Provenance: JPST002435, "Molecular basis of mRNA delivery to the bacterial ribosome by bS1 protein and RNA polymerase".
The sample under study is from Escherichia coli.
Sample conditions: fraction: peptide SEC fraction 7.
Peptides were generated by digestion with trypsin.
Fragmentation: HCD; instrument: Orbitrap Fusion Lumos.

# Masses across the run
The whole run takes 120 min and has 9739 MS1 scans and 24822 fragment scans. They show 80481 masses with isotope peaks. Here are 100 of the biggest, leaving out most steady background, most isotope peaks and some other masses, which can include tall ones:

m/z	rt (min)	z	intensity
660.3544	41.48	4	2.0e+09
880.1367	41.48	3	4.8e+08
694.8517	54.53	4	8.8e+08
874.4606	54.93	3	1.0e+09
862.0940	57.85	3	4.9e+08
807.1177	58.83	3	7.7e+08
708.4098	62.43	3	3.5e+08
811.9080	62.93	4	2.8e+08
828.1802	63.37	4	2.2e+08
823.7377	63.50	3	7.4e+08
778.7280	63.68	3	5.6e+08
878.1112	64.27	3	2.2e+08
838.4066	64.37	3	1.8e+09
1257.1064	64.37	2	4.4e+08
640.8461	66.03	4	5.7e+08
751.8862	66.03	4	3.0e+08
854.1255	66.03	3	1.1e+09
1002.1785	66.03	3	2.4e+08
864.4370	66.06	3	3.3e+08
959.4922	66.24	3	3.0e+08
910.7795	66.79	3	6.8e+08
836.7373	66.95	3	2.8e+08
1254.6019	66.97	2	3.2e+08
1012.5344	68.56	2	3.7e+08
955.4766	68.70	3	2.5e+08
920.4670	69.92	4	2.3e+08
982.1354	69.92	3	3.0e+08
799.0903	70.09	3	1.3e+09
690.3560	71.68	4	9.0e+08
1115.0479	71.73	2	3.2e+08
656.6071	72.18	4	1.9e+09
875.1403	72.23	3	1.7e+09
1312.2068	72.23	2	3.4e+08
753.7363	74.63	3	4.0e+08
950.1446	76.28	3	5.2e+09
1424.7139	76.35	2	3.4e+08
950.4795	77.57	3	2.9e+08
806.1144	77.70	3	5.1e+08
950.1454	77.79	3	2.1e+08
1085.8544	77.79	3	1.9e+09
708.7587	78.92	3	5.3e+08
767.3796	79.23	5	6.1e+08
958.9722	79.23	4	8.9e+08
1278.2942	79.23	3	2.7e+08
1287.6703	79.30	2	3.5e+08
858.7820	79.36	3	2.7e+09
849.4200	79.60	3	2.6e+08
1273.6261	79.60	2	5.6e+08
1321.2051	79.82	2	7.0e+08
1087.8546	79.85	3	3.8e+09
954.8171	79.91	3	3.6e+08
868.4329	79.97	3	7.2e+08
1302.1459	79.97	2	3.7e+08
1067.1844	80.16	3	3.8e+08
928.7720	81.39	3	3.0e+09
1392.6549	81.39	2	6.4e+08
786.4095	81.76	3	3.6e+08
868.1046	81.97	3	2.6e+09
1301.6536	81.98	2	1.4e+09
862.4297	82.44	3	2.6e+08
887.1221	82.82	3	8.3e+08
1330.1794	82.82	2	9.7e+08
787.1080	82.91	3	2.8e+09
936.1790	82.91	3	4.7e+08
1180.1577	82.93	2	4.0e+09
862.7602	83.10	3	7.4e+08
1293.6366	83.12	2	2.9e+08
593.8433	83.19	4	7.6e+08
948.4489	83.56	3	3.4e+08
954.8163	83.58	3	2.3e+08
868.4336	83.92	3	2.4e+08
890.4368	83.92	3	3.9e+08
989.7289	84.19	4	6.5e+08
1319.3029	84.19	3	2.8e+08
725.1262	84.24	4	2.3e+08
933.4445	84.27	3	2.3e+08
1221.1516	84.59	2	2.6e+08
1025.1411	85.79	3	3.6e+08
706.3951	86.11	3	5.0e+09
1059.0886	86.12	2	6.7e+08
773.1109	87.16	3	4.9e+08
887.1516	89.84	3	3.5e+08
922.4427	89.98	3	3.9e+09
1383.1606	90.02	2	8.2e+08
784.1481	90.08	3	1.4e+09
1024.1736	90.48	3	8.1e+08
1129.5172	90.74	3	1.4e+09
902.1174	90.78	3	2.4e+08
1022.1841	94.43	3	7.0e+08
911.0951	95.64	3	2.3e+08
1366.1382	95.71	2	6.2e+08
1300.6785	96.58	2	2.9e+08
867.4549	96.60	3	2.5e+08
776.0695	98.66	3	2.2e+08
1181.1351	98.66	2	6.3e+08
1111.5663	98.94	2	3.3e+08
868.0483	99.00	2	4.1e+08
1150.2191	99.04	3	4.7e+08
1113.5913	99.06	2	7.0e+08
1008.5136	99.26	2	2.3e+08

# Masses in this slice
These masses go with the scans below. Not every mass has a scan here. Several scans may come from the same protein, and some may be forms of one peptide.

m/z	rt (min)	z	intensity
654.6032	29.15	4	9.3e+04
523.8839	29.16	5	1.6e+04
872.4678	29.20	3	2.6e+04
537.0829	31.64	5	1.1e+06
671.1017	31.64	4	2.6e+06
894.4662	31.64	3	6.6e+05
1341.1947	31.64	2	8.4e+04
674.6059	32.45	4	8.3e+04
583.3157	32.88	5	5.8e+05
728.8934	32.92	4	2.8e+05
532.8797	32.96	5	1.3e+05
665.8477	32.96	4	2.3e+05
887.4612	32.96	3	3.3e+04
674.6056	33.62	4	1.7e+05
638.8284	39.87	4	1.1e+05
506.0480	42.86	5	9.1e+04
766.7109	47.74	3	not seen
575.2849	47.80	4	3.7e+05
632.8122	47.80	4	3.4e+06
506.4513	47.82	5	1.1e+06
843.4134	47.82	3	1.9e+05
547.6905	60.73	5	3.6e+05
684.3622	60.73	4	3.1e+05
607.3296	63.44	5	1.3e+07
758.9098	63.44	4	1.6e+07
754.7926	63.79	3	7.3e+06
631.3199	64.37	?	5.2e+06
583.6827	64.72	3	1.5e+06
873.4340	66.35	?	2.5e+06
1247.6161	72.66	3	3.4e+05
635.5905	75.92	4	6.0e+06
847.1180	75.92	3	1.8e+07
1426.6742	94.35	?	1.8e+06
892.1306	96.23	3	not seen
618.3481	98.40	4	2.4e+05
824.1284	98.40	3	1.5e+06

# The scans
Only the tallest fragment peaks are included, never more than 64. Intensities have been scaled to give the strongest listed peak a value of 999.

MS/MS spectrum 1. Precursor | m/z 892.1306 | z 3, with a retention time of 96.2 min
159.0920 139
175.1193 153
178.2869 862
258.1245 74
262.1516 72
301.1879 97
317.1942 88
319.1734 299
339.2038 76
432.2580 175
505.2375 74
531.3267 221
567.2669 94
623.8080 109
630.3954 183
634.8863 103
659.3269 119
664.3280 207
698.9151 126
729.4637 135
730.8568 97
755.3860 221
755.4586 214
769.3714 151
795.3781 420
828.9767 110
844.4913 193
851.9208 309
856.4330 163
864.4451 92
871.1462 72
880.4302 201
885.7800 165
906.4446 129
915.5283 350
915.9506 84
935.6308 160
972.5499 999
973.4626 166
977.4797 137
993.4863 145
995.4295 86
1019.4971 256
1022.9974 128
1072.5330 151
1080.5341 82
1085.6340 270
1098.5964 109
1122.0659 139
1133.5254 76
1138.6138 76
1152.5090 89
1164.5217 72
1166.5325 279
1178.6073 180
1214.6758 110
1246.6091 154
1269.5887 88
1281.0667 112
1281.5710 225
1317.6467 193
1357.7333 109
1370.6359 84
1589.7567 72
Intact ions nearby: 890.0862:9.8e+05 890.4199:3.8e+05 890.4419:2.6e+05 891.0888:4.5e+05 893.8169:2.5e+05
First choice: FGSVRDEVNELAE[Methyl]ELGADVVVIGSR
P(correct): 0.90
Competing matches: n/a
From: Universal stress protein G (uspG, Q8XBT3)
Annotated peaks:
ion	m/z
y_1	175.1193
y_2	262.1516
y_3	319.1734
y_4	432.2580
y_5	531.3267
y_6	630.3954
y_7	729.4637
y_8	844.4913
y_9	915.5283
y_10	972.5499
y_11	1085.6340
y_12	1214.6758
y_13	1357.7333
b_10	1133.5254
b_10(2+)	567.2669
b_11	1246.6091
b_11(2+)	623.8080
b_12	1317.6467
b_12(2+)	659.3269
b_13(2+)	730.8568
b_14	1589.7567
b_14(2+)	795.3781
b_15(2+)	851.9208
b_16(2+)	880.4302
b_17(2+)	915.9506
b_18(2+)	973.4626
b_19(2+)	1022.9974
b_20(2+)	1072.5330
b_21(2+)	1122.0659
b_22(2+)	1178.6073

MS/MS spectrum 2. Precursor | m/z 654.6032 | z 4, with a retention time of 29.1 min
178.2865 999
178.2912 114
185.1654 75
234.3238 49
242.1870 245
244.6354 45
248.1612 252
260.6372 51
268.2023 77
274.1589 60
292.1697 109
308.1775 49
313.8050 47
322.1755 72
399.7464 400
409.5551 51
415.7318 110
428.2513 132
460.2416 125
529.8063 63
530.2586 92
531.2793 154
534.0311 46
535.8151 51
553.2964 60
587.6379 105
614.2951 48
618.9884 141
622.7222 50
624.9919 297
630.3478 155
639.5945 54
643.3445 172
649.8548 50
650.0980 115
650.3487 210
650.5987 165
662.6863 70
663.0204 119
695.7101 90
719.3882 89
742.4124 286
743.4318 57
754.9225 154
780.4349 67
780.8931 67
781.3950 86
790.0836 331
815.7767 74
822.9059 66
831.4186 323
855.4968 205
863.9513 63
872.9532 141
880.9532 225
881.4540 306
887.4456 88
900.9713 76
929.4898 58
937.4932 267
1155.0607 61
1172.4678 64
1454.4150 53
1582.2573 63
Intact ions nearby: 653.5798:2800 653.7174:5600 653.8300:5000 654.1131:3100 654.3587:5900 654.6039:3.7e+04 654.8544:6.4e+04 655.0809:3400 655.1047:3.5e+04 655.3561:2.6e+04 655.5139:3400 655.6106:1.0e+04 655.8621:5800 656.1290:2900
First choice: KEGNTLVIVTADHAHASQIVAPDTK
P(correct): 0.99
Competing matches: n/a
From: Alkaline phosphatase (phoA, P00634)
Annotated peaks:
ion	m/z
y_2	248.1612
y_4	460.2416
y_5	531.2793
y_6	630.3478
y_7	743.4318
y_15(2+)	780.8931
y_16(2+)	831.4186
y_17(2+)	880.9532
y_17(3+)	587.6379
y_18(2+)	937.4932
b_5	530.2586
b_6	643.3445
b_6(2+)	322.1755
b_7	742.4124
b_8	855.4968
b_8(2+)	428.2513
b_16(3+)	553.2964
b_17(2+)	872.9532
b_18(3+)	624.9919
b_19(3+)	662.6863
b_20(3+)	695.7101
b_21(3+)	719.3882
b_23(3+)	790.0836
y_16-NH3(2+)	822.9059
b_17-H2O(2+)	863.9513
parent-H2O(4+)	650.0980
parent-NH3(4+)	650.3487
parent-NH3(4+) isotope	650.5987
b_19(3+) isotope	663.0204
y_15(2+) isotope	781.3950
y_17(2+) isotope	881.4540

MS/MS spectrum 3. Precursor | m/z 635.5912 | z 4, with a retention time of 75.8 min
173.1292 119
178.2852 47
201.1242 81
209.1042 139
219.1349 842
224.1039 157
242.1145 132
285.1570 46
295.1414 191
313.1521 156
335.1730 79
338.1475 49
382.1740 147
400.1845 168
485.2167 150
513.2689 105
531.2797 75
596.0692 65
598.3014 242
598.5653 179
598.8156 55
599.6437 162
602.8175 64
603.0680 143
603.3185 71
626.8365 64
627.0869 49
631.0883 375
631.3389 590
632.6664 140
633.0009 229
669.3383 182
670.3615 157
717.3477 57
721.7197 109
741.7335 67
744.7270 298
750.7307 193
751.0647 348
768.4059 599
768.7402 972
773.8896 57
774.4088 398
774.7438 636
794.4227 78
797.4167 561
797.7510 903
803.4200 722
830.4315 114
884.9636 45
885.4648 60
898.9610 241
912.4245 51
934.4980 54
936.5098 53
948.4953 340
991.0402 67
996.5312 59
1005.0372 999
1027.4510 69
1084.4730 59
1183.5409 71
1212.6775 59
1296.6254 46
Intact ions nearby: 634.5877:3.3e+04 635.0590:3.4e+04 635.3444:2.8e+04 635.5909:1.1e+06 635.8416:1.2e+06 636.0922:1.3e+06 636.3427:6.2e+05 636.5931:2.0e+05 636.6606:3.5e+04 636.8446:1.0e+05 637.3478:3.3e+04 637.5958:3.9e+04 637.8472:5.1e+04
First choice: HAEFLAQDDGVIHLLHVLPGSASL
P(correct): 0.99
Competing matches: n/a
From: Universal stress protein G (uspG, Q8XBT3)
Annotated peaks:
ion	m/z
y_2	219.1349
y_6	531.2797
b_2	209.1042
b_3	338.1475
b_4	485.2167
b_5	598.3014
b_6	669.3383
b_6(2+)	335.1730
b_8	912.4245
b_9	1027.4510
b_10	1084.4730
b_11	1183.5409
b_12	1296.6254
b_13(2+)	717.3477
b_14(2+)	773.8896
b_15(2+)	830.4315
b_16(2+)	898.9610
b_16(3+)	599.6437
b_17(2+)	948.4953
b_17(3+)	632.6664
b_18(2+)	1005.0372
b_18(3+)	670.3615
b_20(3+)	721.7197
b_21(3+)	750.7307
b_22(3+)	774.4088
b_23(3+)	803.4200
y_2-H2O	201.1242
y_6-H2O	513.2689
b_18-NH3(2+)	996.5312
parent-H2O(4+)	631.0883
parent-NH3(4+)	631.3389
int. PGS-H2O	224.1039
int. PGS	242.1145
int. PGSA	313.1521
int. PGSAS	400.1845
b_17(3+) isotope	633.0009
b_21(3+) isotope	751.0647
b_22(3+) isotope	774.7438

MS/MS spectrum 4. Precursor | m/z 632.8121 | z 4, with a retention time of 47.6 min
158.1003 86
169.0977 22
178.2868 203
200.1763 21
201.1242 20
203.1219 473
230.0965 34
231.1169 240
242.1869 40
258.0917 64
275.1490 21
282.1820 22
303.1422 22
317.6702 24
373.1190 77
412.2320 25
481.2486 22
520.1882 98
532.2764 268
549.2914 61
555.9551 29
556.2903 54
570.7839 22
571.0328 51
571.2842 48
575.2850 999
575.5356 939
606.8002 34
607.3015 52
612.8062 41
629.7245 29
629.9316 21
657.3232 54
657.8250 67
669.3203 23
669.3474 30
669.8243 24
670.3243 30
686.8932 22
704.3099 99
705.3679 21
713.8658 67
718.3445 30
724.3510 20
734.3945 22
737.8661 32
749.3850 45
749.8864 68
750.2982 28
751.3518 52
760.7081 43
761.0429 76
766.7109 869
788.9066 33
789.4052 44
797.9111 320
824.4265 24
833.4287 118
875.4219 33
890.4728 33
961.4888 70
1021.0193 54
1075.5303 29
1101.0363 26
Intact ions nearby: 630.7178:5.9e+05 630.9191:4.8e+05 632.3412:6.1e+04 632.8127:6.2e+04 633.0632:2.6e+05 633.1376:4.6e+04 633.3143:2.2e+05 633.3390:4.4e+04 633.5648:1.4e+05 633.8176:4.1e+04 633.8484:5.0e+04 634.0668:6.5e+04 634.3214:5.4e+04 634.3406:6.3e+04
First choice: MVPC[Carbamidomethyl]DFIAPAITHNPLSDHHQK
P(correct): 0.99
Competing matches: n/a
From: Glucose-6-phosphate isomerase (pgi, P0A6T2)
Annotated peaks:
ion	m/z
y_3	412.2320
y_4	549.2914
y_4(2+)	275.1490
y_6	751.3518
y_8	961.4888
y_8(2+)	481.2486
y_9	1075.5303
y_10(2+)	606.8002
y_11(2+)	657.3232
y_12(2+)	713.8658
y_13(2+)	749.3850
y_14(2+)	797.9111
y_14(3+)	532.2764
y_15(2+)	833.4287
y_15(3+)	555.9551
y_18(2+)	1021.0193
y_19(2+)	1101.0363
y_20(3+)	766.7109
y_20(4+)	575.2850
b_2	231.1169
b_6	750.2982
y_14-H2O(2+)	788.9066
y_14-NH3(2+)	789.4052
y_15-H2O(2+)	824.4265
b_13-H2O(2+)	718.3445
a_2	203.1219
int. AP	169.0977
int. LS	201.1242
int. PC[Carbamidomethyl]-CO	230.0965
int. PC[Carbamidomethyl]	258.0917
int. IAP	282.1820
int. PC[Carbamidomethyl]D	373.1190
int. PC[Carbamidomethyl]DF	520.1882
int. PC[Carbamidomethyl]DFIA	704.3099
y_15(3+) isotope	556.2903
y_20(4+) isotope	575.5356
y_11(2+) isotope	657.8250
y_13(2+) isotope	749.8864

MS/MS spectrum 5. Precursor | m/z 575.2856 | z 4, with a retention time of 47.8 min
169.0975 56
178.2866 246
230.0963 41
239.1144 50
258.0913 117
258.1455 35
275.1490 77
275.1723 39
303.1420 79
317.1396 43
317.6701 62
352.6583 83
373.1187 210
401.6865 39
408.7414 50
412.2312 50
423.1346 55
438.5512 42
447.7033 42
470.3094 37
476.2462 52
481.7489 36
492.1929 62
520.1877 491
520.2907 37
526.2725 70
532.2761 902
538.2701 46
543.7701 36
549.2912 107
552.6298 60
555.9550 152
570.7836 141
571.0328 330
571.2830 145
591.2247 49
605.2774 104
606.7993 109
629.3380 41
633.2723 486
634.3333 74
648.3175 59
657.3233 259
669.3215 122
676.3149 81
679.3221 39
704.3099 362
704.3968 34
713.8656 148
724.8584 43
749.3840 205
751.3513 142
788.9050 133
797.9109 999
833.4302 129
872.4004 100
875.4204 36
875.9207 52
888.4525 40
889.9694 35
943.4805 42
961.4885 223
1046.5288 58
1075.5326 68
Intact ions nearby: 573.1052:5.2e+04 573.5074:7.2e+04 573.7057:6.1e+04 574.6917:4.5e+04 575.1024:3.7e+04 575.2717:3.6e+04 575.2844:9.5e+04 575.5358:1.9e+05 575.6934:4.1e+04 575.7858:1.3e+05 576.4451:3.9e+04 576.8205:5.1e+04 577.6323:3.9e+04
Against scan 4, this peptide measures about 230.11 Da lighter. The two peak together, so the shorter may have broken off the longer in the ion source. The peaks in common include that scan's y_10(2+), y_11(2+), y_12(2+), y_13(2+), y_14(2+), y_14(3+), y_15(2+) and y_15(3+). Moved by the same mass: that scan's b_6 to 520.1877 (b_4 here).
First choice: PC[Carbamidomethyl]DFIAPAITHNPLSDHHQK
P(correct): 0.99
Competing matches: n/a
From: Glucose-6-phosphate isomerase (pgi, P0A6T2)
Annotated peaks:
ion	m/z
y_2	275.1723
y_3	412.2312
y_4	549.2912
y_4(2+)	275.1490
y_6	751.3513
y_8	961.4885
y_9	1075.5326
y_9(2+)	538.2701
y_10(2+)	606.7993
y_11(2+)	657.3233
y_11(3+)	438.5512
y_12(2+)	713.8656
y_12(3+)	476.2462
y_13(2+)	749.3840
y_14(2+)	797.9109
y_14(3+)	532.2761
y_15(2+)	833.4302
y_15(3+)	555.9550
y_16(2+)	889.9694
b_2	258.0913
b_3	373.1187
b_4	520.1877
b_5	633.2723
b_6	704.3099
b_8	872.4004
b_12(2+)	669.3215
b_16(2+)	875.4204
y_2-NH3	258.1455
y_8-H2O	943.4805
y_11-H2O(2+)	648.3175
y_14-H2O(2+)	788.9050
a_2	230.0963
a_4	492.1929
a_5	605.2774
a_6	676.3149
parent-H2O(4+)	570.7836
parent-NH3(4+)	571.0328
int. AP	169.0975
int. TH	239.1144
int. C[Carbamidomethyl]DF	423.1346
int. PAITH	520.2907
int. PAITHN	634.3333
parent-NH3(4+) isotope	571.2830
b_16(2+) isotope	875.9207

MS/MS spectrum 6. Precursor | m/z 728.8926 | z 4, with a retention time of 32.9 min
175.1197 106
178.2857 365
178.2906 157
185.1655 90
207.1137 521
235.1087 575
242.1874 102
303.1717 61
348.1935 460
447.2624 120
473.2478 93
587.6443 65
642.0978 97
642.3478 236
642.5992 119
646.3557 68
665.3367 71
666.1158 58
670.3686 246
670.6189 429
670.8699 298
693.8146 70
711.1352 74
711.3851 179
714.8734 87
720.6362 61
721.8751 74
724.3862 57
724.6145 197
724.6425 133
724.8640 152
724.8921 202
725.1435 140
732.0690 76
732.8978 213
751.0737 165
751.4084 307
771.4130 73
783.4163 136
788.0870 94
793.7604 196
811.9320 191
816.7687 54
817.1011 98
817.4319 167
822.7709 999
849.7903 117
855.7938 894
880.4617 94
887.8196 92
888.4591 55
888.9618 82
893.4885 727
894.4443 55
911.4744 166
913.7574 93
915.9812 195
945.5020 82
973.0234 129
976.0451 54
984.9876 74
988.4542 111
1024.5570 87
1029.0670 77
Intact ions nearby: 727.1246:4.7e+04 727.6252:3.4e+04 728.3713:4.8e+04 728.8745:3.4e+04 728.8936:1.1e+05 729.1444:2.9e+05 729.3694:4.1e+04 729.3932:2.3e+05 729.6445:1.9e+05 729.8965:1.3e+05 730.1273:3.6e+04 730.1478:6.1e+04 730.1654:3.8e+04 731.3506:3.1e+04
First choice: AYIVSQGHLIAHGTPTEILQDEHVKR
P(correct): 0.99
Competing matches: n/a
From: Lipopolysaccharide export system ATP-binding protein LptB (lptB, P0A9V3)
Annotated peaks:
ion	m/z
y_1	175.1197
y_6	783.4163
y_7	911.4744
y_8	1024.5570
y_12(2+)	732.8978
y_14(2+)	811.9320
y_15(2+)	880.4617
y_16(2+)	915.9812
y_18(2+)	1029.0670
y_19(3+)	732.0690
y_20(3+)	751.0737
y_21(3+)	793.7604
y_22(3+)	822.7709
y_23(3+)	855.7938
y_23(4+)	642.0978
y_24(3+)	893.4885
y_24(4+)	670.3686
y_25(4+)	711.1352
b_2	235.1087
b_3	348.1935
b_4	447.2624
b_14(2+)	724.8921
b_17(2+)	888.4591
y_7-NH3	894.4443
a_2	207.1137
parent-H2O(4+)	724.3862
parent-NH3(4+)	724.6425
y_23(4+) isotope	642.3478
y_23(4+) 2nd isotope	642.5992
y_24(4+) isotope	670.6189
y_24(4+) 2nd isotope	670.8699
y_25(4+) isotope	711.3851
y_20(3+) isotope	751.4084
b_17(2+) isotope	888.9618

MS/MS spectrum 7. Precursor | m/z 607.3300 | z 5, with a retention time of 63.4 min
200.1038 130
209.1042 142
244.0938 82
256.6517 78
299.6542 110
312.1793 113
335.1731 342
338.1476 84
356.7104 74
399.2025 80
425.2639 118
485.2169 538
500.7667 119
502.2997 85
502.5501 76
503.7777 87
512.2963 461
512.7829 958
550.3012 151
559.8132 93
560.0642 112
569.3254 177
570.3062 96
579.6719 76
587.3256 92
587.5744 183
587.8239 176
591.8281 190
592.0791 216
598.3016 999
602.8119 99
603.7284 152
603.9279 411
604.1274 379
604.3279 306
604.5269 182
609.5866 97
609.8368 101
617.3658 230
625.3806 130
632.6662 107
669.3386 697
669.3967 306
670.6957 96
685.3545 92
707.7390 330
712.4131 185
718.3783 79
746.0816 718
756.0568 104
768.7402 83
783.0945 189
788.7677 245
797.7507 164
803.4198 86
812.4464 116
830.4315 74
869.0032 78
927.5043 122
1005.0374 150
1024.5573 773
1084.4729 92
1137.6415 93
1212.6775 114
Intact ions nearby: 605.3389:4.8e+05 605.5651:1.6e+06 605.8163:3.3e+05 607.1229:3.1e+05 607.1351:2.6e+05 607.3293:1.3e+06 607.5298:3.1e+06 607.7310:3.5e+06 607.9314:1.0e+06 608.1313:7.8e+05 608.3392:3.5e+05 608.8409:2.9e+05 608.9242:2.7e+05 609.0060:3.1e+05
Relative to scan 3, the neutral mass is about 493.28 Da heavier. The peaks in common include scan 3's b_5, b_6, b_6(2+), b_10, b_15(2+), b_17(3+), b_18(2+) and b_23(3+). Moved by the same mass: scan 3's y_2 to 712.4131 (y_6 here), y_6 to 1024.5573 (y_10 here).
First choice: HAEFLAQDDGVIHLLHVLPGSASLSLHR
P(correct): 0.99
Competing matches: n/a
From: Universal stress protein G (uspG, Q8XBT3)
Annotated peaks:
ion	m/z
y_2	312.1793
y_3	425.2639
y_4	512.2963
y_4(2+)	256.6517
y_5	625.3806
y_6	712.4131
y_6(2+)	356.7104
y_9	927.5043
y_10	1024.5573
y_10(2+)	512.7829
y_11	1137.6415
y_11(2+)	569.3254
y_16(2+)	869.0032
y_16(3+)	579.6719
y_17(3+)	617.3658
y_19(3+)	669.3967
y_20(3+)	707.7390
y_21(3+)	746.0816
y_22(3+)	788.7677
y_23(3+)	812.4464
b_2	209.1042
b_3	338.1476
b_4	485.2169
b_5	598.3016
b_5(2+)	299.6542
b_6	669.3386
b_6(2+)	335.1731
b_7(2+)	399.2025
b_10	1084.4729
b_15(2+)	830.4315
b_17(3+)	632.6662
b_18(2+)	1005.0374
b_23(3+)	803.4198
y_10-H2O(2+)	503.7777
a_5	570.3062
parent-H2O(5+)	603.7284
parent-NH3(5+)	603.9279
int. AQ	200.1038
int. QD	244.0938
parent-NH3(5+) isotope	604.1274
parent-NH3(5+) 2nd isotope	604.3279
parent-NH3(5+) 3rd isotope	604.5269

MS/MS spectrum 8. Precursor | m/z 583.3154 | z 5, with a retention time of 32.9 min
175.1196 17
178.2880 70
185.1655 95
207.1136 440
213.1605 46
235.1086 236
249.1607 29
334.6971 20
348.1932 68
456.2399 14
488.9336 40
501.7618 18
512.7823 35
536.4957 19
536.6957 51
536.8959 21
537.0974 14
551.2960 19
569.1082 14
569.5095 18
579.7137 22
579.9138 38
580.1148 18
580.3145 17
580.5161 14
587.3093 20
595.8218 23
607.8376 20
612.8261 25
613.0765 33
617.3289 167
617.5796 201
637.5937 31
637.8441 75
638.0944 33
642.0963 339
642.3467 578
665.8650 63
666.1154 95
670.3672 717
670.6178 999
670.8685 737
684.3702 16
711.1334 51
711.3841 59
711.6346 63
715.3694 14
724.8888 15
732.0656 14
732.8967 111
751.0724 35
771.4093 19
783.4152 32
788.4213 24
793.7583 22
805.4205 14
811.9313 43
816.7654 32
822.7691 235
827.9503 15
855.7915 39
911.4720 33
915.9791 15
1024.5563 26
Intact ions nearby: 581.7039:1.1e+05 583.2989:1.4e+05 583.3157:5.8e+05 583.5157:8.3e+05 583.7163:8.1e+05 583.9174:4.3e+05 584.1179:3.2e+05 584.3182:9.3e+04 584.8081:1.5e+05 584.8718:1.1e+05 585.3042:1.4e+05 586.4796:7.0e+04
Same neutral mass as scan 6, at another charge and at about the same time. The peaks in common include scan 6's y_12(2+), y_14(2+), y_16(2+), y_19(3+), y_20(3+), y_21(3+), y_22(3+) and y_23(3+).
First choice: AYIVSQGHLIAHGTPTEILQDEHVKR
P(correct): 0.99
Competing matches: n/a
From: Lipopolysaccharide export system ATP-binding protein LptB (lptB, P0A9V3)
Annotated peaks:
ion	m/z
y_1	175.1196
y_5(2+)	334.6971
y_6	783.4152
y_7	911.4720
y_7(2+)	456.2399
y_8	1024.5563
y_8(2+)	512.7823
y_11(2+)	684.3702
y_12(2+)	732.8967
y_12(3+)	488.9336
y_14(2+)	811.9313
y_15(3+)	587.3093
y_16(2+)	915.9791
y_19(3+)	732.0656
y_20(3+)	751.0724
y_21(3+)	793.7583
y_22(3+)	822.7691
y_23(3+)	855.7915
y_24(5+)	536.4957
y_25(5+)	569.1082
b_2	235.1086
b_3	348.1932
b_14(2+)	724.8888
a_2	207.1136
parent-H2O(5+)	579.7137
parent-NH3(5+)	579.9138
y_24(5+) isotope	536.6957
y_24(5+) 2nd isotope	536.8959
y_24(5+) 3rd isotope	537.0974
parent-NH3(5+) isotope	580.1148
parent-NH3(5+) 2nd isotope	580.3145
parent-NH3(5+) 3rd isotope	580.5161

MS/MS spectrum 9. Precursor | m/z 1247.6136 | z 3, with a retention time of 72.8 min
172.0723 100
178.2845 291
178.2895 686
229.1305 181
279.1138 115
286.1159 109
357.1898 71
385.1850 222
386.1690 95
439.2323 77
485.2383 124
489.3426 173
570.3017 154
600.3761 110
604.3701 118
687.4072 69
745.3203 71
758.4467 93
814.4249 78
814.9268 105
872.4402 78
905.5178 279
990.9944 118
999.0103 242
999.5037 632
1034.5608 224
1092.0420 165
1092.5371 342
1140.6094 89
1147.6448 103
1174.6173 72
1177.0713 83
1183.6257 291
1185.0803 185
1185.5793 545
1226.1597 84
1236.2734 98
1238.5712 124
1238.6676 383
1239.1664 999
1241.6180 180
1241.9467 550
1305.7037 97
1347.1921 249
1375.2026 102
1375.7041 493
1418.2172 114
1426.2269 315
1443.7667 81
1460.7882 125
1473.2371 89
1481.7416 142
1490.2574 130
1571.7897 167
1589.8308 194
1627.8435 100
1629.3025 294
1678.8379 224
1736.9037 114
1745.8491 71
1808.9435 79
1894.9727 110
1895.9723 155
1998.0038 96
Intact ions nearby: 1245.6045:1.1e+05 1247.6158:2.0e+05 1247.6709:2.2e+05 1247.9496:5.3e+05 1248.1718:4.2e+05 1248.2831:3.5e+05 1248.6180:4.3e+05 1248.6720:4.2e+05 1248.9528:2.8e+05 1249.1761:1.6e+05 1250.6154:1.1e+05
First choice: NGNVVDYQTGPIIWGEPGTN[Deamidated]GQHAFYQLIHQGTK
P(correct): 0.90
Competing matches: n/a
From: Glucose-6-phosphate isomerase (pgi, P0A6T2)
Annotated peaks:
ion	m/z
y_5	570.3017
y_11	1305.7037
y_14	1627.8435
y_14(2+)	814.4249
y_18	1998.0038
y_18(2+)	999.5037
y_20(2+)	1092.5371
y_21(2+)	1185.5793
y_24(2+)	1347.1921
y_25(2+)	1375.7041
y_26(2+)	1426.2269
y_27(2+)	1490.2574
y_28(2+)	1571.7897
y_29(2+)	1629.3025
y_30(2+)	1678.8379
b_2	172.0723
b_3	286.1159
b_4	385.1850
y_18-NH3(2+)	990.9944
y_21-NH3(2+)	1177.0713
y_27-NH3(2+)	1481.7416
b_7-NH3	745.3203
a_4	357.1898
parent-H2O(3+)	1241.6180
parent-NH3(3+)	1241.9467
y_14(2+) isotope	814.9268

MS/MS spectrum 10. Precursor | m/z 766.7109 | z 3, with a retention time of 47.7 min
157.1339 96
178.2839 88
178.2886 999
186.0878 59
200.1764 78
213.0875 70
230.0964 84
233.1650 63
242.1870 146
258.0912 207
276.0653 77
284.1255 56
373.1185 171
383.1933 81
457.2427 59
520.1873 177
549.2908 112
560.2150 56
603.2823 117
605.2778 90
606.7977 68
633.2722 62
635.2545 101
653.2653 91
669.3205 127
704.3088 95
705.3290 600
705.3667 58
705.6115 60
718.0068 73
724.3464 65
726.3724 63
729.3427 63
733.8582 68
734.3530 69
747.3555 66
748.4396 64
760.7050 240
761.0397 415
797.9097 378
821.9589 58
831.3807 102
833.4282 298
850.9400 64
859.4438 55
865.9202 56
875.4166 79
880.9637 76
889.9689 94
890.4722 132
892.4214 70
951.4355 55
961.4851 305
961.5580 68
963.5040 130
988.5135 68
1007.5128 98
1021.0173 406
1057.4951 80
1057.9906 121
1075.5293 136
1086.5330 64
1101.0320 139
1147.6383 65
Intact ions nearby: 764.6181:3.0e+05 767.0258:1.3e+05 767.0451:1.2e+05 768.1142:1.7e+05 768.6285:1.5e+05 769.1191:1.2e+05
Same neutral mass as scan 5, in a different charge state and at about the same time. Recurring here: that scan's b_16(2+), y_4, y_8, y_9, y_10(2+), y_14(2+), y_15(2+) and y_16(2+).
First choice: PC[Carbamidomethyl]DFIAPAITHNPLSDHHQK
P(correct): 0.99
Competing matches: n/a
From: Glucose-6-phosphate isomerase (pgi, P0A6T2)
Annotated peaks:
ion	m/z
y_4	549.2908
y_8	961.4851
y_9	1075.5293
y_10(2+)	606.7977
y_14(2+)	797.9097
y_15(2+)	833.4282
y_16(2+)	889.9689
y_17(2+)	963.5040
y_18(2+)	1021.0173
y_19(2+)	1101.0320
y_19(3+)	734.3530
b_2	258.0912
b_3	373.1185
b_4	520.1873
b_5	633.2722
b_6	704.3088
b_10	1086.5330
b_12(2+)	669.3205
b_16(2+)	875.4166
y_16-H2O(2+)	880.9637
a_2	230.0964
a_5	605.2778
parent-H2O(3+)	760.7050
parent-NH3(3+)	761.0397
int. C[Carbamidomethyl]D	276.0653
y_16(2+) isotope	890.4722

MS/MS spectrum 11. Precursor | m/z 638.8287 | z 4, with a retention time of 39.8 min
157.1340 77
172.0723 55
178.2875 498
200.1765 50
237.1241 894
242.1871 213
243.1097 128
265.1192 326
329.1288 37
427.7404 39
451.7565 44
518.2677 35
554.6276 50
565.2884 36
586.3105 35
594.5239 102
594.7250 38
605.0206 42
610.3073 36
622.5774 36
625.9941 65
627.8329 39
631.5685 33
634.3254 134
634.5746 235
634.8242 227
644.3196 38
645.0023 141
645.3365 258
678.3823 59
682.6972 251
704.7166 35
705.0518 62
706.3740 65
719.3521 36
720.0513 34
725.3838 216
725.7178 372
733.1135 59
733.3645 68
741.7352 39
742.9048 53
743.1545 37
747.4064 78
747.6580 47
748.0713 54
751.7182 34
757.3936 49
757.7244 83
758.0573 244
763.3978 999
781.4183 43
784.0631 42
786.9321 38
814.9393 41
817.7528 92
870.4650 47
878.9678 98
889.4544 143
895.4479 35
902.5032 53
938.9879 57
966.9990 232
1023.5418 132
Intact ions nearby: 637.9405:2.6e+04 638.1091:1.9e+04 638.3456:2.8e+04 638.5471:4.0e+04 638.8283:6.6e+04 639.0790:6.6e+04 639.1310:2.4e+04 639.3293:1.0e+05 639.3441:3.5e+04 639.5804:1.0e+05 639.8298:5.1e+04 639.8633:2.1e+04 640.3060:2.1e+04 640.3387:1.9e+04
First choice: TYNGALGVDIHEKDHPTILEMAK
P(correct): 0.90
Competing matches: n/a
From: Alkaline phosphatase (phoA, P00634)
Annotated peaks:
ion	m/z
y_8	902.5032
y_8(2+)	451.7565
y_12(2+)	706.3740
y_14(3+)	554.6276
y_16(3+)	625.9941
y_17(2+)	966.9990
y_17(3+)	645.0023
y_18(2+)	1023.5418
y_18(3+)	682.6972
y_20(3+)	725.3838
y_21(3+)	763.3978
y_22(3+)	817.7528
b_2	265.1192
a_2	237.1241
parent-H2O(4+)	634.3254
parent-NH3(4+)	634.5746
int. NG	172.0723
int. NGA	243.1097
parent-NH3(4+) isotope	634.8242
y_17(3+) isotope	645.3365
y_20(3+) isotope	725.7178

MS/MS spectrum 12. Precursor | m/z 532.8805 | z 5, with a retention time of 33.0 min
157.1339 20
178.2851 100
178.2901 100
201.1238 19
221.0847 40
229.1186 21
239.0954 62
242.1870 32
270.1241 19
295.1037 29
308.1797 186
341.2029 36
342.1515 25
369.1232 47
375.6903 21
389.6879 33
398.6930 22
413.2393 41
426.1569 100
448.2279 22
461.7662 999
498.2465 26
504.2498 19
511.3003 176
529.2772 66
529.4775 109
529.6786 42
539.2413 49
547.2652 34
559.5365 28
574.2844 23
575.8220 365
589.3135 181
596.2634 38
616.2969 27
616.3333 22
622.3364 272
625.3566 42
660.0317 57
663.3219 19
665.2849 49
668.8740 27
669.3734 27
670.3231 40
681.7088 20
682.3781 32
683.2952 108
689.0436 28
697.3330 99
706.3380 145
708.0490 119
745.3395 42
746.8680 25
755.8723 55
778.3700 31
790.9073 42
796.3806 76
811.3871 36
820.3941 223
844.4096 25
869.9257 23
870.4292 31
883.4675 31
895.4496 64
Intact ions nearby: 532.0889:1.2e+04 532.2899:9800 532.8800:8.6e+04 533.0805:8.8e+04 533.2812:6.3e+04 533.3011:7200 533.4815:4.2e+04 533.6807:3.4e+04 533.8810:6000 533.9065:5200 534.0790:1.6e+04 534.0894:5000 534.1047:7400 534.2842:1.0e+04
First choice: HGC[Carbamidomethyl]ALGSIVGKDESVEVPSVGGRPPR
P(correct): 0.99
Competing matches: n/a
From: Cell division protein FtsA (ftsA, P0ABH2)
Annotated peaks:
ion	m/z
y_8(2+)	413.2393
y_9(2+)	461.7662
y_9(3+)	308.1797
y_10(2+)	511.3003
y_10(3+)	341.2029
y_11(2+)	575.8220
y_12(2+)	625.3566
y_13(2+)	668.8740
y_15(2+)	790.9073
y_17(2+)	883.4675
y_17(3+)	589.3135
y_18(3+)	622.3364
y_19(3+)	660.0317
y_20(3+)	689.0436
y_21(3+)	708.0490
b_4	426.1569
b_5	539.2413
b_5(2+)	270.1241
b_6	596.2634
b_7	683.2952
b_7(2+)	342.1515
b_8	796.3806
b_8(2+)	398.6930
b_9	895.4496
b_9(2+)	448.2279
b_14(2+)	706.3380
b_15(2+)	755.8723
b_15(3+)	504.2498
b_16(2+)	820.3941
b_16(3+)	547.2652
b_17(2+)	869.9257
b_7-H2O	665.2849
b_8-H2O	778.3700
b_8-H2O(2+)	389.6879
b_14-H2O(2+)	697.3330
b_15-H2O(2+)	746.8680
b_16-H2O(2+)	811.3871
parent-H2O(5+)	529.2772
parent-NH3(5+)	529.4775
int. SI	201.1238
int. VE	229.1186
parent-NH3(5+) isotope	529.6786
y_13(2+) isotope	669.3734
b_17(2+) isotope	870.4292

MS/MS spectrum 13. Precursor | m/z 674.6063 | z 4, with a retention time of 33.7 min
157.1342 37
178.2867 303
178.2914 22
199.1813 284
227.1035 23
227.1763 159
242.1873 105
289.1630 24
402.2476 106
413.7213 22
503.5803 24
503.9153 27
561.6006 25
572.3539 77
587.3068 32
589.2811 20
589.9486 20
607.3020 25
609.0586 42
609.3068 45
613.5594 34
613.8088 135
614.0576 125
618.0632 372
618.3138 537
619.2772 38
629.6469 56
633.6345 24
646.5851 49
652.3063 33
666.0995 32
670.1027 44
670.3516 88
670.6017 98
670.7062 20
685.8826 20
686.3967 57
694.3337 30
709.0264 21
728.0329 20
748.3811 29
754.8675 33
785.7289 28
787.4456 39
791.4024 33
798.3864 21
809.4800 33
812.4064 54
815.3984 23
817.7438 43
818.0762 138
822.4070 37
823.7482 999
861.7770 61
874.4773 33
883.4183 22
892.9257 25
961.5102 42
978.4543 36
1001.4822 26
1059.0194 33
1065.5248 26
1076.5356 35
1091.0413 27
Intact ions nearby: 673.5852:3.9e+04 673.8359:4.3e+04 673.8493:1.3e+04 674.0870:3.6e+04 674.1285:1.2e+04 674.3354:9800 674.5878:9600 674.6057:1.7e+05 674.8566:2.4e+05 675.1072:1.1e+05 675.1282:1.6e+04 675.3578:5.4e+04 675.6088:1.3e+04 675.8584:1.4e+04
First choice: ILPELKDDKE[Methyl]ISSHDSSTNGLINR
P(correct): 0.50
Competing matches: ILPELKDD[Methyl]KEISSHDSSTNGLINR - 0.25; ILPELKDDK[Methyl]EISSHDSSTNGLINR - 0.05
From: Glucose-6-phosphate isomerase (pgi, P0A6T2)
Annotated peaks (first sequence):
ion	m/z
y_2	289.1630
y_3	402.2476
y_5	572.3539
y_6	686.3967
y_7	787.4456
y_8	874.4773
y_9	961.5102
y_10	1076.5356
y_11(2+)	607.3020
y_13(2+)	694.3337
y_15(2+)	822.4070
y_17(3+)	629.6469
y_18(2+)	1001.4822
y_19(2+)	1065.5248
y_20(3+)	748.3811
y_21(3+)	791.4024
y_22(3+)	823.7482
y_22(4+)	618.0632
b_2	227.1763
b_7	809.4800
b_20(2+)	1091.0413
a_2	199.1813
parent-H2O(4+)	670.1027
parent-NH3(4+)	670.3516
int. PE	227.1035
int. LK	242.1873
y_22(4+) isotope	618.3138
parent-NH3(4+) isotope	670.6017

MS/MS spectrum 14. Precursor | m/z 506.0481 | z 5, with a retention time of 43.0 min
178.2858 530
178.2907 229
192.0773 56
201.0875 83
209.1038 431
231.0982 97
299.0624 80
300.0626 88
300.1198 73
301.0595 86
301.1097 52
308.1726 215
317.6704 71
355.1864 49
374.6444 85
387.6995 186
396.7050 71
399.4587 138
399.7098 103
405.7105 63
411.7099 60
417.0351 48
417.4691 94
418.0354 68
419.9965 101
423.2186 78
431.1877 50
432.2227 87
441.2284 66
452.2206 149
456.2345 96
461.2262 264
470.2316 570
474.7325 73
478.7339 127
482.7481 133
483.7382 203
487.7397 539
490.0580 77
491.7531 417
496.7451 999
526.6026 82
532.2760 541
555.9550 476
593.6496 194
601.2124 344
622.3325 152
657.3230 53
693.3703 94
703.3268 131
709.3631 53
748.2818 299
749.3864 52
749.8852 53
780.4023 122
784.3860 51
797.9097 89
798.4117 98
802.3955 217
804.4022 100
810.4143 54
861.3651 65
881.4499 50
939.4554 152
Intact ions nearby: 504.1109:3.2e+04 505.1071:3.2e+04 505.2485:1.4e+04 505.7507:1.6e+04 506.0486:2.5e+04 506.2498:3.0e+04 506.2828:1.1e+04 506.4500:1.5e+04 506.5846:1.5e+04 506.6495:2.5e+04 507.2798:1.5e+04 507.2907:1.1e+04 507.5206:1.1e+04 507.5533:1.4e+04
First choice: M[Oxidation]VPC[Carbamidomethyl]D[Dehydrated]FIAPAITHNPLSDHHQK
P(correct): 0.35
Competing matches: n/a
From: Glucose-6-phosphate isomerase (pgi, P0A6T2), if the peptide is right
Annotated peaks:
ion	m/z
y_11(2+)	657.3230
y_13(2+)	749.3864
y_14(2+)	797.9097
y_14(3+)	532.2760
y_15(3+)	555.9550
y_16(3+)	593.6496
b_5	601.2124
b_6	748.2818
b_7	861.3651
y_16-NH3(2+)	881.4499
y_13(2+) isotope	749.8852
y_14(2+) isotope	798.4117

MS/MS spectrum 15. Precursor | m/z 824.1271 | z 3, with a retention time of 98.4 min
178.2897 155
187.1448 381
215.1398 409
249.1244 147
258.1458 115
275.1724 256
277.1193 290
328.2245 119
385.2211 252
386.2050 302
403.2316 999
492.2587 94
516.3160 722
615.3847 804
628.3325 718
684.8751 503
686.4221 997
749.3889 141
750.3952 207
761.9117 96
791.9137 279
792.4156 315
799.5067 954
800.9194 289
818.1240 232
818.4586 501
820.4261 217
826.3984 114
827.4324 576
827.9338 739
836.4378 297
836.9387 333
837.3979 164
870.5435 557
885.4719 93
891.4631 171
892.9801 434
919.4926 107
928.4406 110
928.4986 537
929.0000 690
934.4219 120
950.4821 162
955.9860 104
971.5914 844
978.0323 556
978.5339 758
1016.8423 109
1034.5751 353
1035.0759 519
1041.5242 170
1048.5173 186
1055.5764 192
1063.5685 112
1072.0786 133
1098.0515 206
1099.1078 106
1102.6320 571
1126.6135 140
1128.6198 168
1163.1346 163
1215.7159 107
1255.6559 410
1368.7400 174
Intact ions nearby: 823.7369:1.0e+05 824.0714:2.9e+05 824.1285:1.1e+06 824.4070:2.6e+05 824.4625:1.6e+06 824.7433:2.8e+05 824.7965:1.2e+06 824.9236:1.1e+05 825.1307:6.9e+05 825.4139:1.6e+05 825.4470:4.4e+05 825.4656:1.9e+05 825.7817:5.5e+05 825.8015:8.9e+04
First choice: TLLGADDKAGIAEIMTALAVLQQK
P(correct): 0.99
Competing matches: n/a
From: Peptidase T (pepT, P65804)
Annotated peaks:
ion	m/z
y_2	275.1724
y_3	403.2316
y_4	516.3160
y_5	615.3847
y_6	686.4221
y_7	799.5067
y_8	870.5435
y_9	971.5914
y_10	1102.6320
y_11	1215.7159
y_21(2+)	1072.0786
y_22(2+)	1128.6198
b_2	215.1398
b_3	328.2245
b_9	885.4719
b_11	1055.5764
b_12	1126.6135
b_13	1255.6559
b_13(2+)	628.3325
b_14	1368.7400
b_14(2+)	684.8751
b_15(2+)	750.3952
b_16(2+)	800.9194
b_17(2+)	836.4378
b_18(2+)	892.9801
b_19(2+)	928.4986
b_20(2+)	978.0323
b_21(2+)	1034.5751
y_2-NH3	258.1458
y_3-H2O	385.2211
y_3-NH3	386.2050
y_21-NH3(2+)	1063.5685
b_16-H2O(2+)	791.9137
b_17-H2O(2+)	827.4324
b_19-H2O(2+)	919.4926
a_2	187.1448
parent-H2O(3+)	818.1240
parent-NH3(3+)	818.4586
b_16-H2O(2+) isotope	792.4156
b_17-H2O(2+) isotope	827.9338
b_17(2+) isotope	836.9387
b_19(2+) isotope	929.0000
b_20(2+) isotope	978.5339
b_21(2+) isotope	1035.0759

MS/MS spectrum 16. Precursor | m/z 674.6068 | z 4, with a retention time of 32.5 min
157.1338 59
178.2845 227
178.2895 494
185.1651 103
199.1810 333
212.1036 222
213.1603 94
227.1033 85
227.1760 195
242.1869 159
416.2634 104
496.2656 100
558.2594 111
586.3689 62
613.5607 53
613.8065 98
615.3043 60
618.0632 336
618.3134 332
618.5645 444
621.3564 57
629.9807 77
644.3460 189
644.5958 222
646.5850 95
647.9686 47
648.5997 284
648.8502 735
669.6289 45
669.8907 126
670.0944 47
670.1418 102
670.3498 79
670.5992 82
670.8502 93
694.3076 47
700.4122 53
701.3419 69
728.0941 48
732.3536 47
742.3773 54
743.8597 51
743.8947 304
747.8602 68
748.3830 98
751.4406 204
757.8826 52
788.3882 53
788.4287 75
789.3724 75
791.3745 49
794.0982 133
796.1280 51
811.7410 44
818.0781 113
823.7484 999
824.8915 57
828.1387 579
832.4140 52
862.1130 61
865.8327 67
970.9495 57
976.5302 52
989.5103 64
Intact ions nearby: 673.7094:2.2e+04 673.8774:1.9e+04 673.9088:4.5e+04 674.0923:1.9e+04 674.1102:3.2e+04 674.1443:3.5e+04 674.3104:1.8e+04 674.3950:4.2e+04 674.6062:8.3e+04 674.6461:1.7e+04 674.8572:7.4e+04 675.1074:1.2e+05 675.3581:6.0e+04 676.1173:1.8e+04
First choice: ILPELKDDKEISSHDSSTNGLINR[Methyl]
P(correct): 0.40
Competing matches: n/a
From: Glucose-6-phosphate isomerase (pgi, P0A6T2), if the peptide is right
Annotated peaks:
ion	m/z
y_3	416.2634
y_5	586.3689
y_6	700.4122
y_13(2+)	701.3419
y_14(2+)	757.8826
y_20(3+)	748.3830
y_22(3+)	823.7484
y_22(4+)	618.0632
b_2	227.1760
a_2	199.1810
parent-NH3(4+)	670.3498
y_22(4+) isotope	618.3134
y_22(4+) 2nd isotope	618.5645
parent-NH3(4+) isotope	670.5992
parent-NH3(4+) 2nd isotope	670.8502

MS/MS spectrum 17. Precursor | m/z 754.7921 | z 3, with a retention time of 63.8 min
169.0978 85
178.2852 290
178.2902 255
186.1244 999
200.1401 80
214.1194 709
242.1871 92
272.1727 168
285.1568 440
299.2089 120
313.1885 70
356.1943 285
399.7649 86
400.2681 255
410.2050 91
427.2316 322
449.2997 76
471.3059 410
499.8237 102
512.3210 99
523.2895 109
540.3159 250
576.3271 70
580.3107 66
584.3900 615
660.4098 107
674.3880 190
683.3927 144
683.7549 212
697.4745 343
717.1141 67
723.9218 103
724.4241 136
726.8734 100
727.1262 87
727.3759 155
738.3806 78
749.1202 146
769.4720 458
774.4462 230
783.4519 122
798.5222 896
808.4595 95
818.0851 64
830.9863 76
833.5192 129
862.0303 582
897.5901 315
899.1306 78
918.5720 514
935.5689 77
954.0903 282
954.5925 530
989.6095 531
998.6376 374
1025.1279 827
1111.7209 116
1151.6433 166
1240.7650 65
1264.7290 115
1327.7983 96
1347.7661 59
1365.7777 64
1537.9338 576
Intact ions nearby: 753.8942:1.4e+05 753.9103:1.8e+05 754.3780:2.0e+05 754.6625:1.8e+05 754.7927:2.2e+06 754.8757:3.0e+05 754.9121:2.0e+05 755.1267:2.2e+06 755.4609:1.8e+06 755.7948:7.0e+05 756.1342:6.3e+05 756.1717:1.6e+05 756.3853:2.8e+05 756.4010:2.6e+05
First choice: NVAAALGKPLSELTVTILAKPR
P(correct): 0.99
Competing matches: n/a
From: Fructose-1,6-bisphosphatase 1 class 2 (glpX, P0A9C9)
Annotated peaks:
ion	m/z
y_2	272.1727
y_3	400.2681
y_4	471.3059
y_5	584.3900
y_6	697.4745
y_7	798.5222
y_7(2+)	399.7649
y_8	897.5901
y_8(2+)	449.2997
y_9	998.6376
y_9(2+)	499.8237
y_10	1111.7209
y_11	1240.7650
y_12	1327.7983
y_14	1537.9338
y_14(2+)	769.4720
y_15(2+)	833.5192
y_16(2+)	862.0303
y_17(2+)	918.5720
y_18(2+)	954.0903
y_19(2+)	989.6095
y_20(2+)	1025.1279
y_20(3+)	683.7549
b_2	214.1194
b_3	285.1568
b_4	356.1943
b_5	427.2316
b_6	540.3159
b_10	935.5689
b_12	1151.6433
b_12(2+)	576.3271
b_13	1264.7290
b_14	1365.7777
b_14(2+)	683.3927
b_16(2+)	783.4519
b_5-NH3	410.2050
b_6-NH3	523.2895
b_7-NH3	580.3107
b_14-H2O	1347.7661
b_14-H2O(2+)	674.3880
b_15-H2O(2+)	723.9218
b_16-H2O(2+)	774.4462
b_17-H2O(2+)	830.9863
a_2	186.1244
a_6	512.3210
parent-NH3(3+)	749.1202
int. AK	200.1401
int. LGK	299.2089
int. VAAA	313.1885
b_15-H2O(2+) isotope	724.4241
y_18(2+) isotope	954.5925

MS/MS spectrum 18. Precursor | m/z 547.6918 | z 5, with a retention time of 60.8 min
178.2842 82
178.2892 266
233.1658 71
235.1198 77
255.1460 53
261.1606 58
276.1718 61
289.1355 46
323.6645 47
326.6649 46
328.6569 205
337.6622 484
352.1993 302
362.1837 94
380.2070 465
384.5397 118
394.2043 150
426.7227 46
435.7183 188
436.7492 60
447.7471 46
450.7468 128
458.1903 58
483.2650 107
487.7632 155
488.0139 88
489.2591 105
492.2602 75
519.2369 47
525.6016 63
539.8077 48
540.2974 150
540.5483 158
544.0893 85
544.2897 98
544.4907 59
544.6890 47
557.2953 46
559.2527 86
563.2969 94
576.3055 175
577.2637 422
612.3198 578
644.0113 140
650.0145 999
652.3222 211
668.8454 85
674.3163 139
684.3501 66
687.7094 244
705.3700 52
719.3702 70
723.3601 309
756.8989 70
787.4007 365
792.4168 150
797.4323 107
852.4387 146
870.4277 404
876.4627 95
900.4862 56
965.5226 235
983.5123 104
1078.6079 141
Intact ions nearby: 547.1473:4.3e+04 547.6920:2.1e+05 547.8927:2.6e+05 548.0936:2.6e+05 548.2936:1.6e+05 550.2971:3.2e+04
First choice: FKDEGPILFIHTGGAPALFAYHPHV
P(correct): 0.99
Competing matches: n/a
From: D-cysteine desulfhydrase (dcyD, Q8XBC7)
Annotated peaks:
ion	m/z
y_2	255.1460
y_3	352.1993
y_4	489.2591
y_5	652.3222
y_5(2+)	326.6649
y_6	723.3601
y_6(2+)	362.1837
y_7	870.4277
y_7(2+)	435.7183
y_8	983.5123
y_8(2+)	492.2602
y_10(2+)	576.3055
y_10(3+)	384.5397
y_13(2+)	668.8454
y_14(2+)	719.3702
y_15(3+)	525.6016
y_16(3+)	563.2969
y_17(3+)	612.3198
y_18(3+)	650.0145
y_19(3+)	687.7094
b_2	276.1718
b_5	577.2637
b_5(2+)	289.1355
b_6	674.3163
b_6(2+)	337.6622
b_7	787.4007
b_7(2+)	394.2043
b_8	900.4862
b_8(2+)	450.7468
b_14(2+)	756.8989
b_15(2+)	792.4168
b_17(2+)	876.4627
b_5-H2O	559.2527
b_6-H2O(2+)	328.6569
parent-H2O(5+)	544.0893
parent-NH3(5+)	544.2897
int. LF-CO	233.1658
int. HP	235.1198
int. LF	261.1606
int. FAYH	519.2369
parent-NH3(5+) isotope	544.4907
parent-NH3(5+) 2nd isotope	544.6890

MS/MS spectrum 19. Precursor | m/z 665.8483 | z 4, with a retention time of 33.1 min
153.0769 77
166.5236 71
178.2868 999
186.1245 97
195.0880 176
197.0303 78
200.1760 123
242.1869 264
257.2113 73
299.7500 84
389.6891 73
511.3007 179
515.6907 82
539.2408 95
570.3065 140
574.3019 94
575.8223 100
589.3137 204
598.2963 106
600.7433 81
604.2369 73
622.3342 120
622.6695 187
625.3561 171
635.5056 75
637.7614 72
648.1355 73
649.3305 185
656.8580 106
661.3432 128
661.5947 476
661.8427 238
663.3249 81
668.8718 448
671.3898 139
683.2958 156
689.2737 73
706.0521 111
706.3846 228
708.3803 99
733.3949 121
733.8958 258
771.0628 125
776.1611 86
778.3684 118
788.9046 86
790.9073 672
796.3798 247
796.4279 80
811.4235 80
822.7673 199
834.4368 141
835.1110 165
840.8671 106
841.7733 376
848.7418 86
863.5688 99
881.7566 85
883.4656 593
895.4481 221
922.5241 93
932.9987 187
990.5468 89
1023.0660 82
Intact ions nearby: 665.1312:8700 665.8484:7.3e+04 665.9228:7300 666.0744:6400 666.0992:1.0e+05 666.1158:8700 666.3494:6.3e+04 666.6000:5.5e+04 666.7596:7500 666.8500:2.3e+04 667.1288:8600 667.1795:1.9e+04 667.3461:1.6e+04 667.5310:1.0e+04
The same neutral mass as scan 12, in a different charge state and at about the same time. Shared peaks include scan 12's y_10(2+), y_11(2+), y_12(2+), y_13(2+), y_15(2+), y_17(2+), y_17(3+) and y_18(3+).
First choice: HGC[Carbamidomethyl]ALGSIVGKDESVEVPSVGGRPPR
P(correct): 0.99
Competing matches: n/a
From: Cell division protein FtsA (ftsA, P0ABH2)
Annotated peaks:
ion	m/z
y_9	922.5241
y_10(2+)	511.3007
y_11(2+)	575.8223
y_12(2+)	625.3561
y_13(2+)	668.8718
y_14(2+)	733.3949
y_15(2+)	790.9073
y_16(3+)	570.3065
y_17(2+)	883.4656
y_17(3+)	589.3137
y_18(2+)	932.9987
y_18(3+)	622.3342
y_24(3+)	822.7673
y_25(3+)	841.7733
b_2	195.0880
b_5	539.2408
b_7	683.2958
b_8	796.3798
b_9	895.4481
b_12(2+)	598.2963
b_8-H2O	778.3684
b_8-H2O(2+)	389.6891
parent-H2O(4+)	661.3432
parent-NH3(4+)	661.5947
int. GK	186.1245
y_18(3+) isotope	622.6695
parent-NH3(4+) isotope	661.8427

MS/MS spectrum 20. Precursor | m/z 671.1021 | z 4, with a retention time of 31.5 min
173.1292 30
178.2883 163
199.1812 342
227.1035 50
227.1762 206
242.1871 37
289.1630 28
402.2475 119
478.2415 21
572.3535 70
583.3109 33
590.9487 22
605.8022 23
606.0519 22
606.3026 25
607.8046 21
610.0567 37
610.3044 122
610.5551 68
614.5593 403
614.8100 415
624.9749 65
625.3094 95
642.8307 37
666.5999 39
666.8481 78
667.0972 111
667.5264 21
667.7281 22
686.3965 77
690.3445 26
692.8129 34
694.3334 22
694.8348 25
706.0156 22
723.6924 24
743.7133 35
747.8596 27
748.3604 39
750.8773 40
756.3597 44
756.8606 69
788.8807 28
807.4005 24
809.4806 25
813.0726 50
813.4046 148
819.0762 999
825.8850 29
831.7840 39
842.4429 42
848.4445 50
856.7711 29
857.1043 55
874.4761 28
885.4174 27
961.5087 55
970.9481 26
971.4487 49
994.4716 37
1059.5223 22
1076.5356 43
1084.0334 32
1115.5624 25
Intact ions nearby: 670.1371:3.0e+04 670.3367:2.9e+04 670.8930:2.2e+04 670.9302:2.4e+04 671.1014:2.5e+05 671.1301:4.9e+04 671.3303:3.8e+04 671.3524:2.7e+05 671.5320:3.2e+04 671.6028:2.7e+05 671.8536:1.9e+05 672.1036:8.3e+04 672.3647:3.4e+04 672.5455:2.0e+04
First choice: ILPELKDDKEISSHDSSTNGLINR
P(correct): 0.99
Competing matches: n/a
From: Glucose-6-phosphate isomerase (pgi, P0A6T2)
Annotated peaks:
ion	m/z
y_2	289.1630
y_3	402.2475
y_5	572.3535
y_6	686.3965
y_8	874.4761
y_9	961.5087
y_10	1076.5356
y_13(2+)	694.3334
y_14(2+)	750.8773
y_17(3+)	624.9749
y_18(2+)	994.4716
y_19(3+)	706.0156
y_20(3+)	743.7133
y_22(3+)	819.0762
y_22(4+)	614.5593
y_23(3+)	856.7711
y_23(4+)	642.8307
b_2	227.1762
b_7	809.4806
b_20(2+)	1084.0334
a_2	199.1812
parent-H2O(4+)	666.5999
parent-NH3(4+)	666.8481
int. PE	227.1035
int. LK	242.1871
int. PELKD	583.3109
y_22(4+) isotope	614.8100
y_17(3+) isotope	625.3094
parent-NH3(4+) isotope	667.0972
y_13(2+) isotope	694.8348
y_23(3+) isotope	857.1043

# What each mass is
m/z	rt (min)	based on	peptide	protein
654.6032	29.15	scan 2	KEGNTLVIVTADHAHASQIVAPDTK	phoA
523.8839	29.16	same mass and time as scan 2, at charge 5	KEGNTLVIVTADHAHASQIVAPDTK	phoA
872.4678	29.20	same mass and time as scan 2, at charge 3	KEGNTLVIVTADHAHASQIVAPDTK	phoA
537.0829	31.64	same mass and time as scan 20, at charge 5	ILPELKDDKEISSHDSSTNGLINR	pgi
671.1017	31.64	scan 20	ILPELKDDKEISSHDSSTNGLINR	pgi
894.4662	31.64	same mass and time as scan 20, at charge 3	ILPELKDDKEISSHDSSTNGLINR	pgi
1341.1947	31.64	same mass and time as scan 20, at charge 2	ILPELKDDKEISSHDSSTNGLINR	pgi
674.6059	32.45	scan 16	ILPELKDDKEISSHDSSTNGLINR[Methyl] (only a guess)	pgi, if the peptide is right
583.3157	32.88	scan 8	AYIVSQGHLIAHGTPTEILQDEHVKR	lptB
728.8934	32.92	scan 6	AYIVSQGHLIAHGTPTEILQDEHVKR	lptB
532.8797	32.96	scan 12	HGC[Carbamidomethyl]ALGSIVGKDESVEVPSVGGRPPR	ftsA
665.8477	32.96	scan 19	HGC[Carbamidomethyl]ALGSIVGKDESVEVPSVGGRPPR	ftsA
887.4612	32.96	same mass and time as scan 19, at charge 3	HGC[Carbamidomethyl]ALGSIVGKDESVEVPSVGGRPPR	ftsA
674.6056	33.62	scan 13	ILPELKDDKE[Methyl]ISSHDSSTNGLINR (site uncertain)	pgi
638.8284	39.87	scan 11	TYNGALGVDIHEKDHPTILEMAK	phoA
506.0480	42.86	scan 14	M[Oxidation]VPC[Carbamidomethyl]D[Dehydrated]FIAPAITHNPLSDHHQK (only a guess)	pgi, if the peptide is right
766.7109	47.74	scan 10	PC[Carbamidomethyl]DFIAPAITHNPLSDHHQK	pgi
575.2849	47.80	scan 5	PC[Carbamidomethyl]DFIAPAITHNPLSDHHQK	pgi
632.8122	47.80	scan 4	MVPC[Carbamidomethyl]DFIAPAITHNPLSDHHQK	pgi
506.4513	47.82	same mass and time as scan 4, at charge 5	MVPC[Carbamidomethyl]DFIAPAITHNPLSDHHQK	pgi
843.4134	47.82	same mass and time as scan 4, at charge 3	MVPC[Carbamidomethyl]DFIAPAITHNPLSDHHQK	pgi
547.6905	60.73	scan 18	FKDEGPILFIHTGGAPALFAYHPHV	dcyD
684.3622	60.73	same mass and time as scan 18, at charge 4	FKDEGPILFIHTGGAPALFAYHPHV	dcyD
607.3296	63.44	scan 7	HAEFLAQDDGVIHLLHVLPGSASLSLHR	uspG
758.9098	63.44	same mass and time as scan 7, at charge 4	HAEFLAQDDGVIHLLHVLPGSASLSLHR	uspG
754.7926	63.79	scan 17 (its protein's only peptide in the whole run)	NVAAALGKPLSELTVTILAKPR	glpX (rests on one peptide)
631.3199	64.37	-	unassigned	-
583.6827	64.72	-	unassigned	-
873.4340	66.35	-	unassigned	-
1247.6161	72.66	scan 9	NGNVVDYQTGPIIWGEPGTN[Deamidated]GQHAFYQLIHQGTK	pgi
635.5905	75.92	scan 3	HAEFLAQDDGVIHLLHVLPGSASL	uspG
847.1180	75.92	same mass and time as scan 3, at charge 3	HAEFLAQDDGVIHLLHVLPGSASL	uspG
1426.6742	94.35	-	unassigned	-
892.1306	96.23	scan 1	FGSVRDEVNELAE[Methyl]ELGADVVVIGSR	uspG
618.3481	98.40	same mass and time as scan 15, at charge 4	TLLGADDKAGIAEIMTALAVLQQK	pepT
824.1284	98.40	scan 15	TLLGADDKAGIAEIMTALAVLQQK	pepT

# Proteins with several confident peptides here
- Scans 1, 3 and 7: 3 peptides of Universal stress protein G (uspG, Q8XBT3). These scans cover residues 23-50 and 90-114 of its 142 residues.
- Scans 2 and 11: 2 peptides of Alkaline phosphatase (phoA, P00634). These scans cover residues 137-159 and 380-404 of its 471 residues.
- Scans 4, 5, 9, 10, 13 and 20: 4 peptides of Glucose-6-phosphate isomerase (pgi, P0A6T2). These scans cover residues 364-419 and 520-543 of its 549 residues. Scans 14 and 16 may belong here too.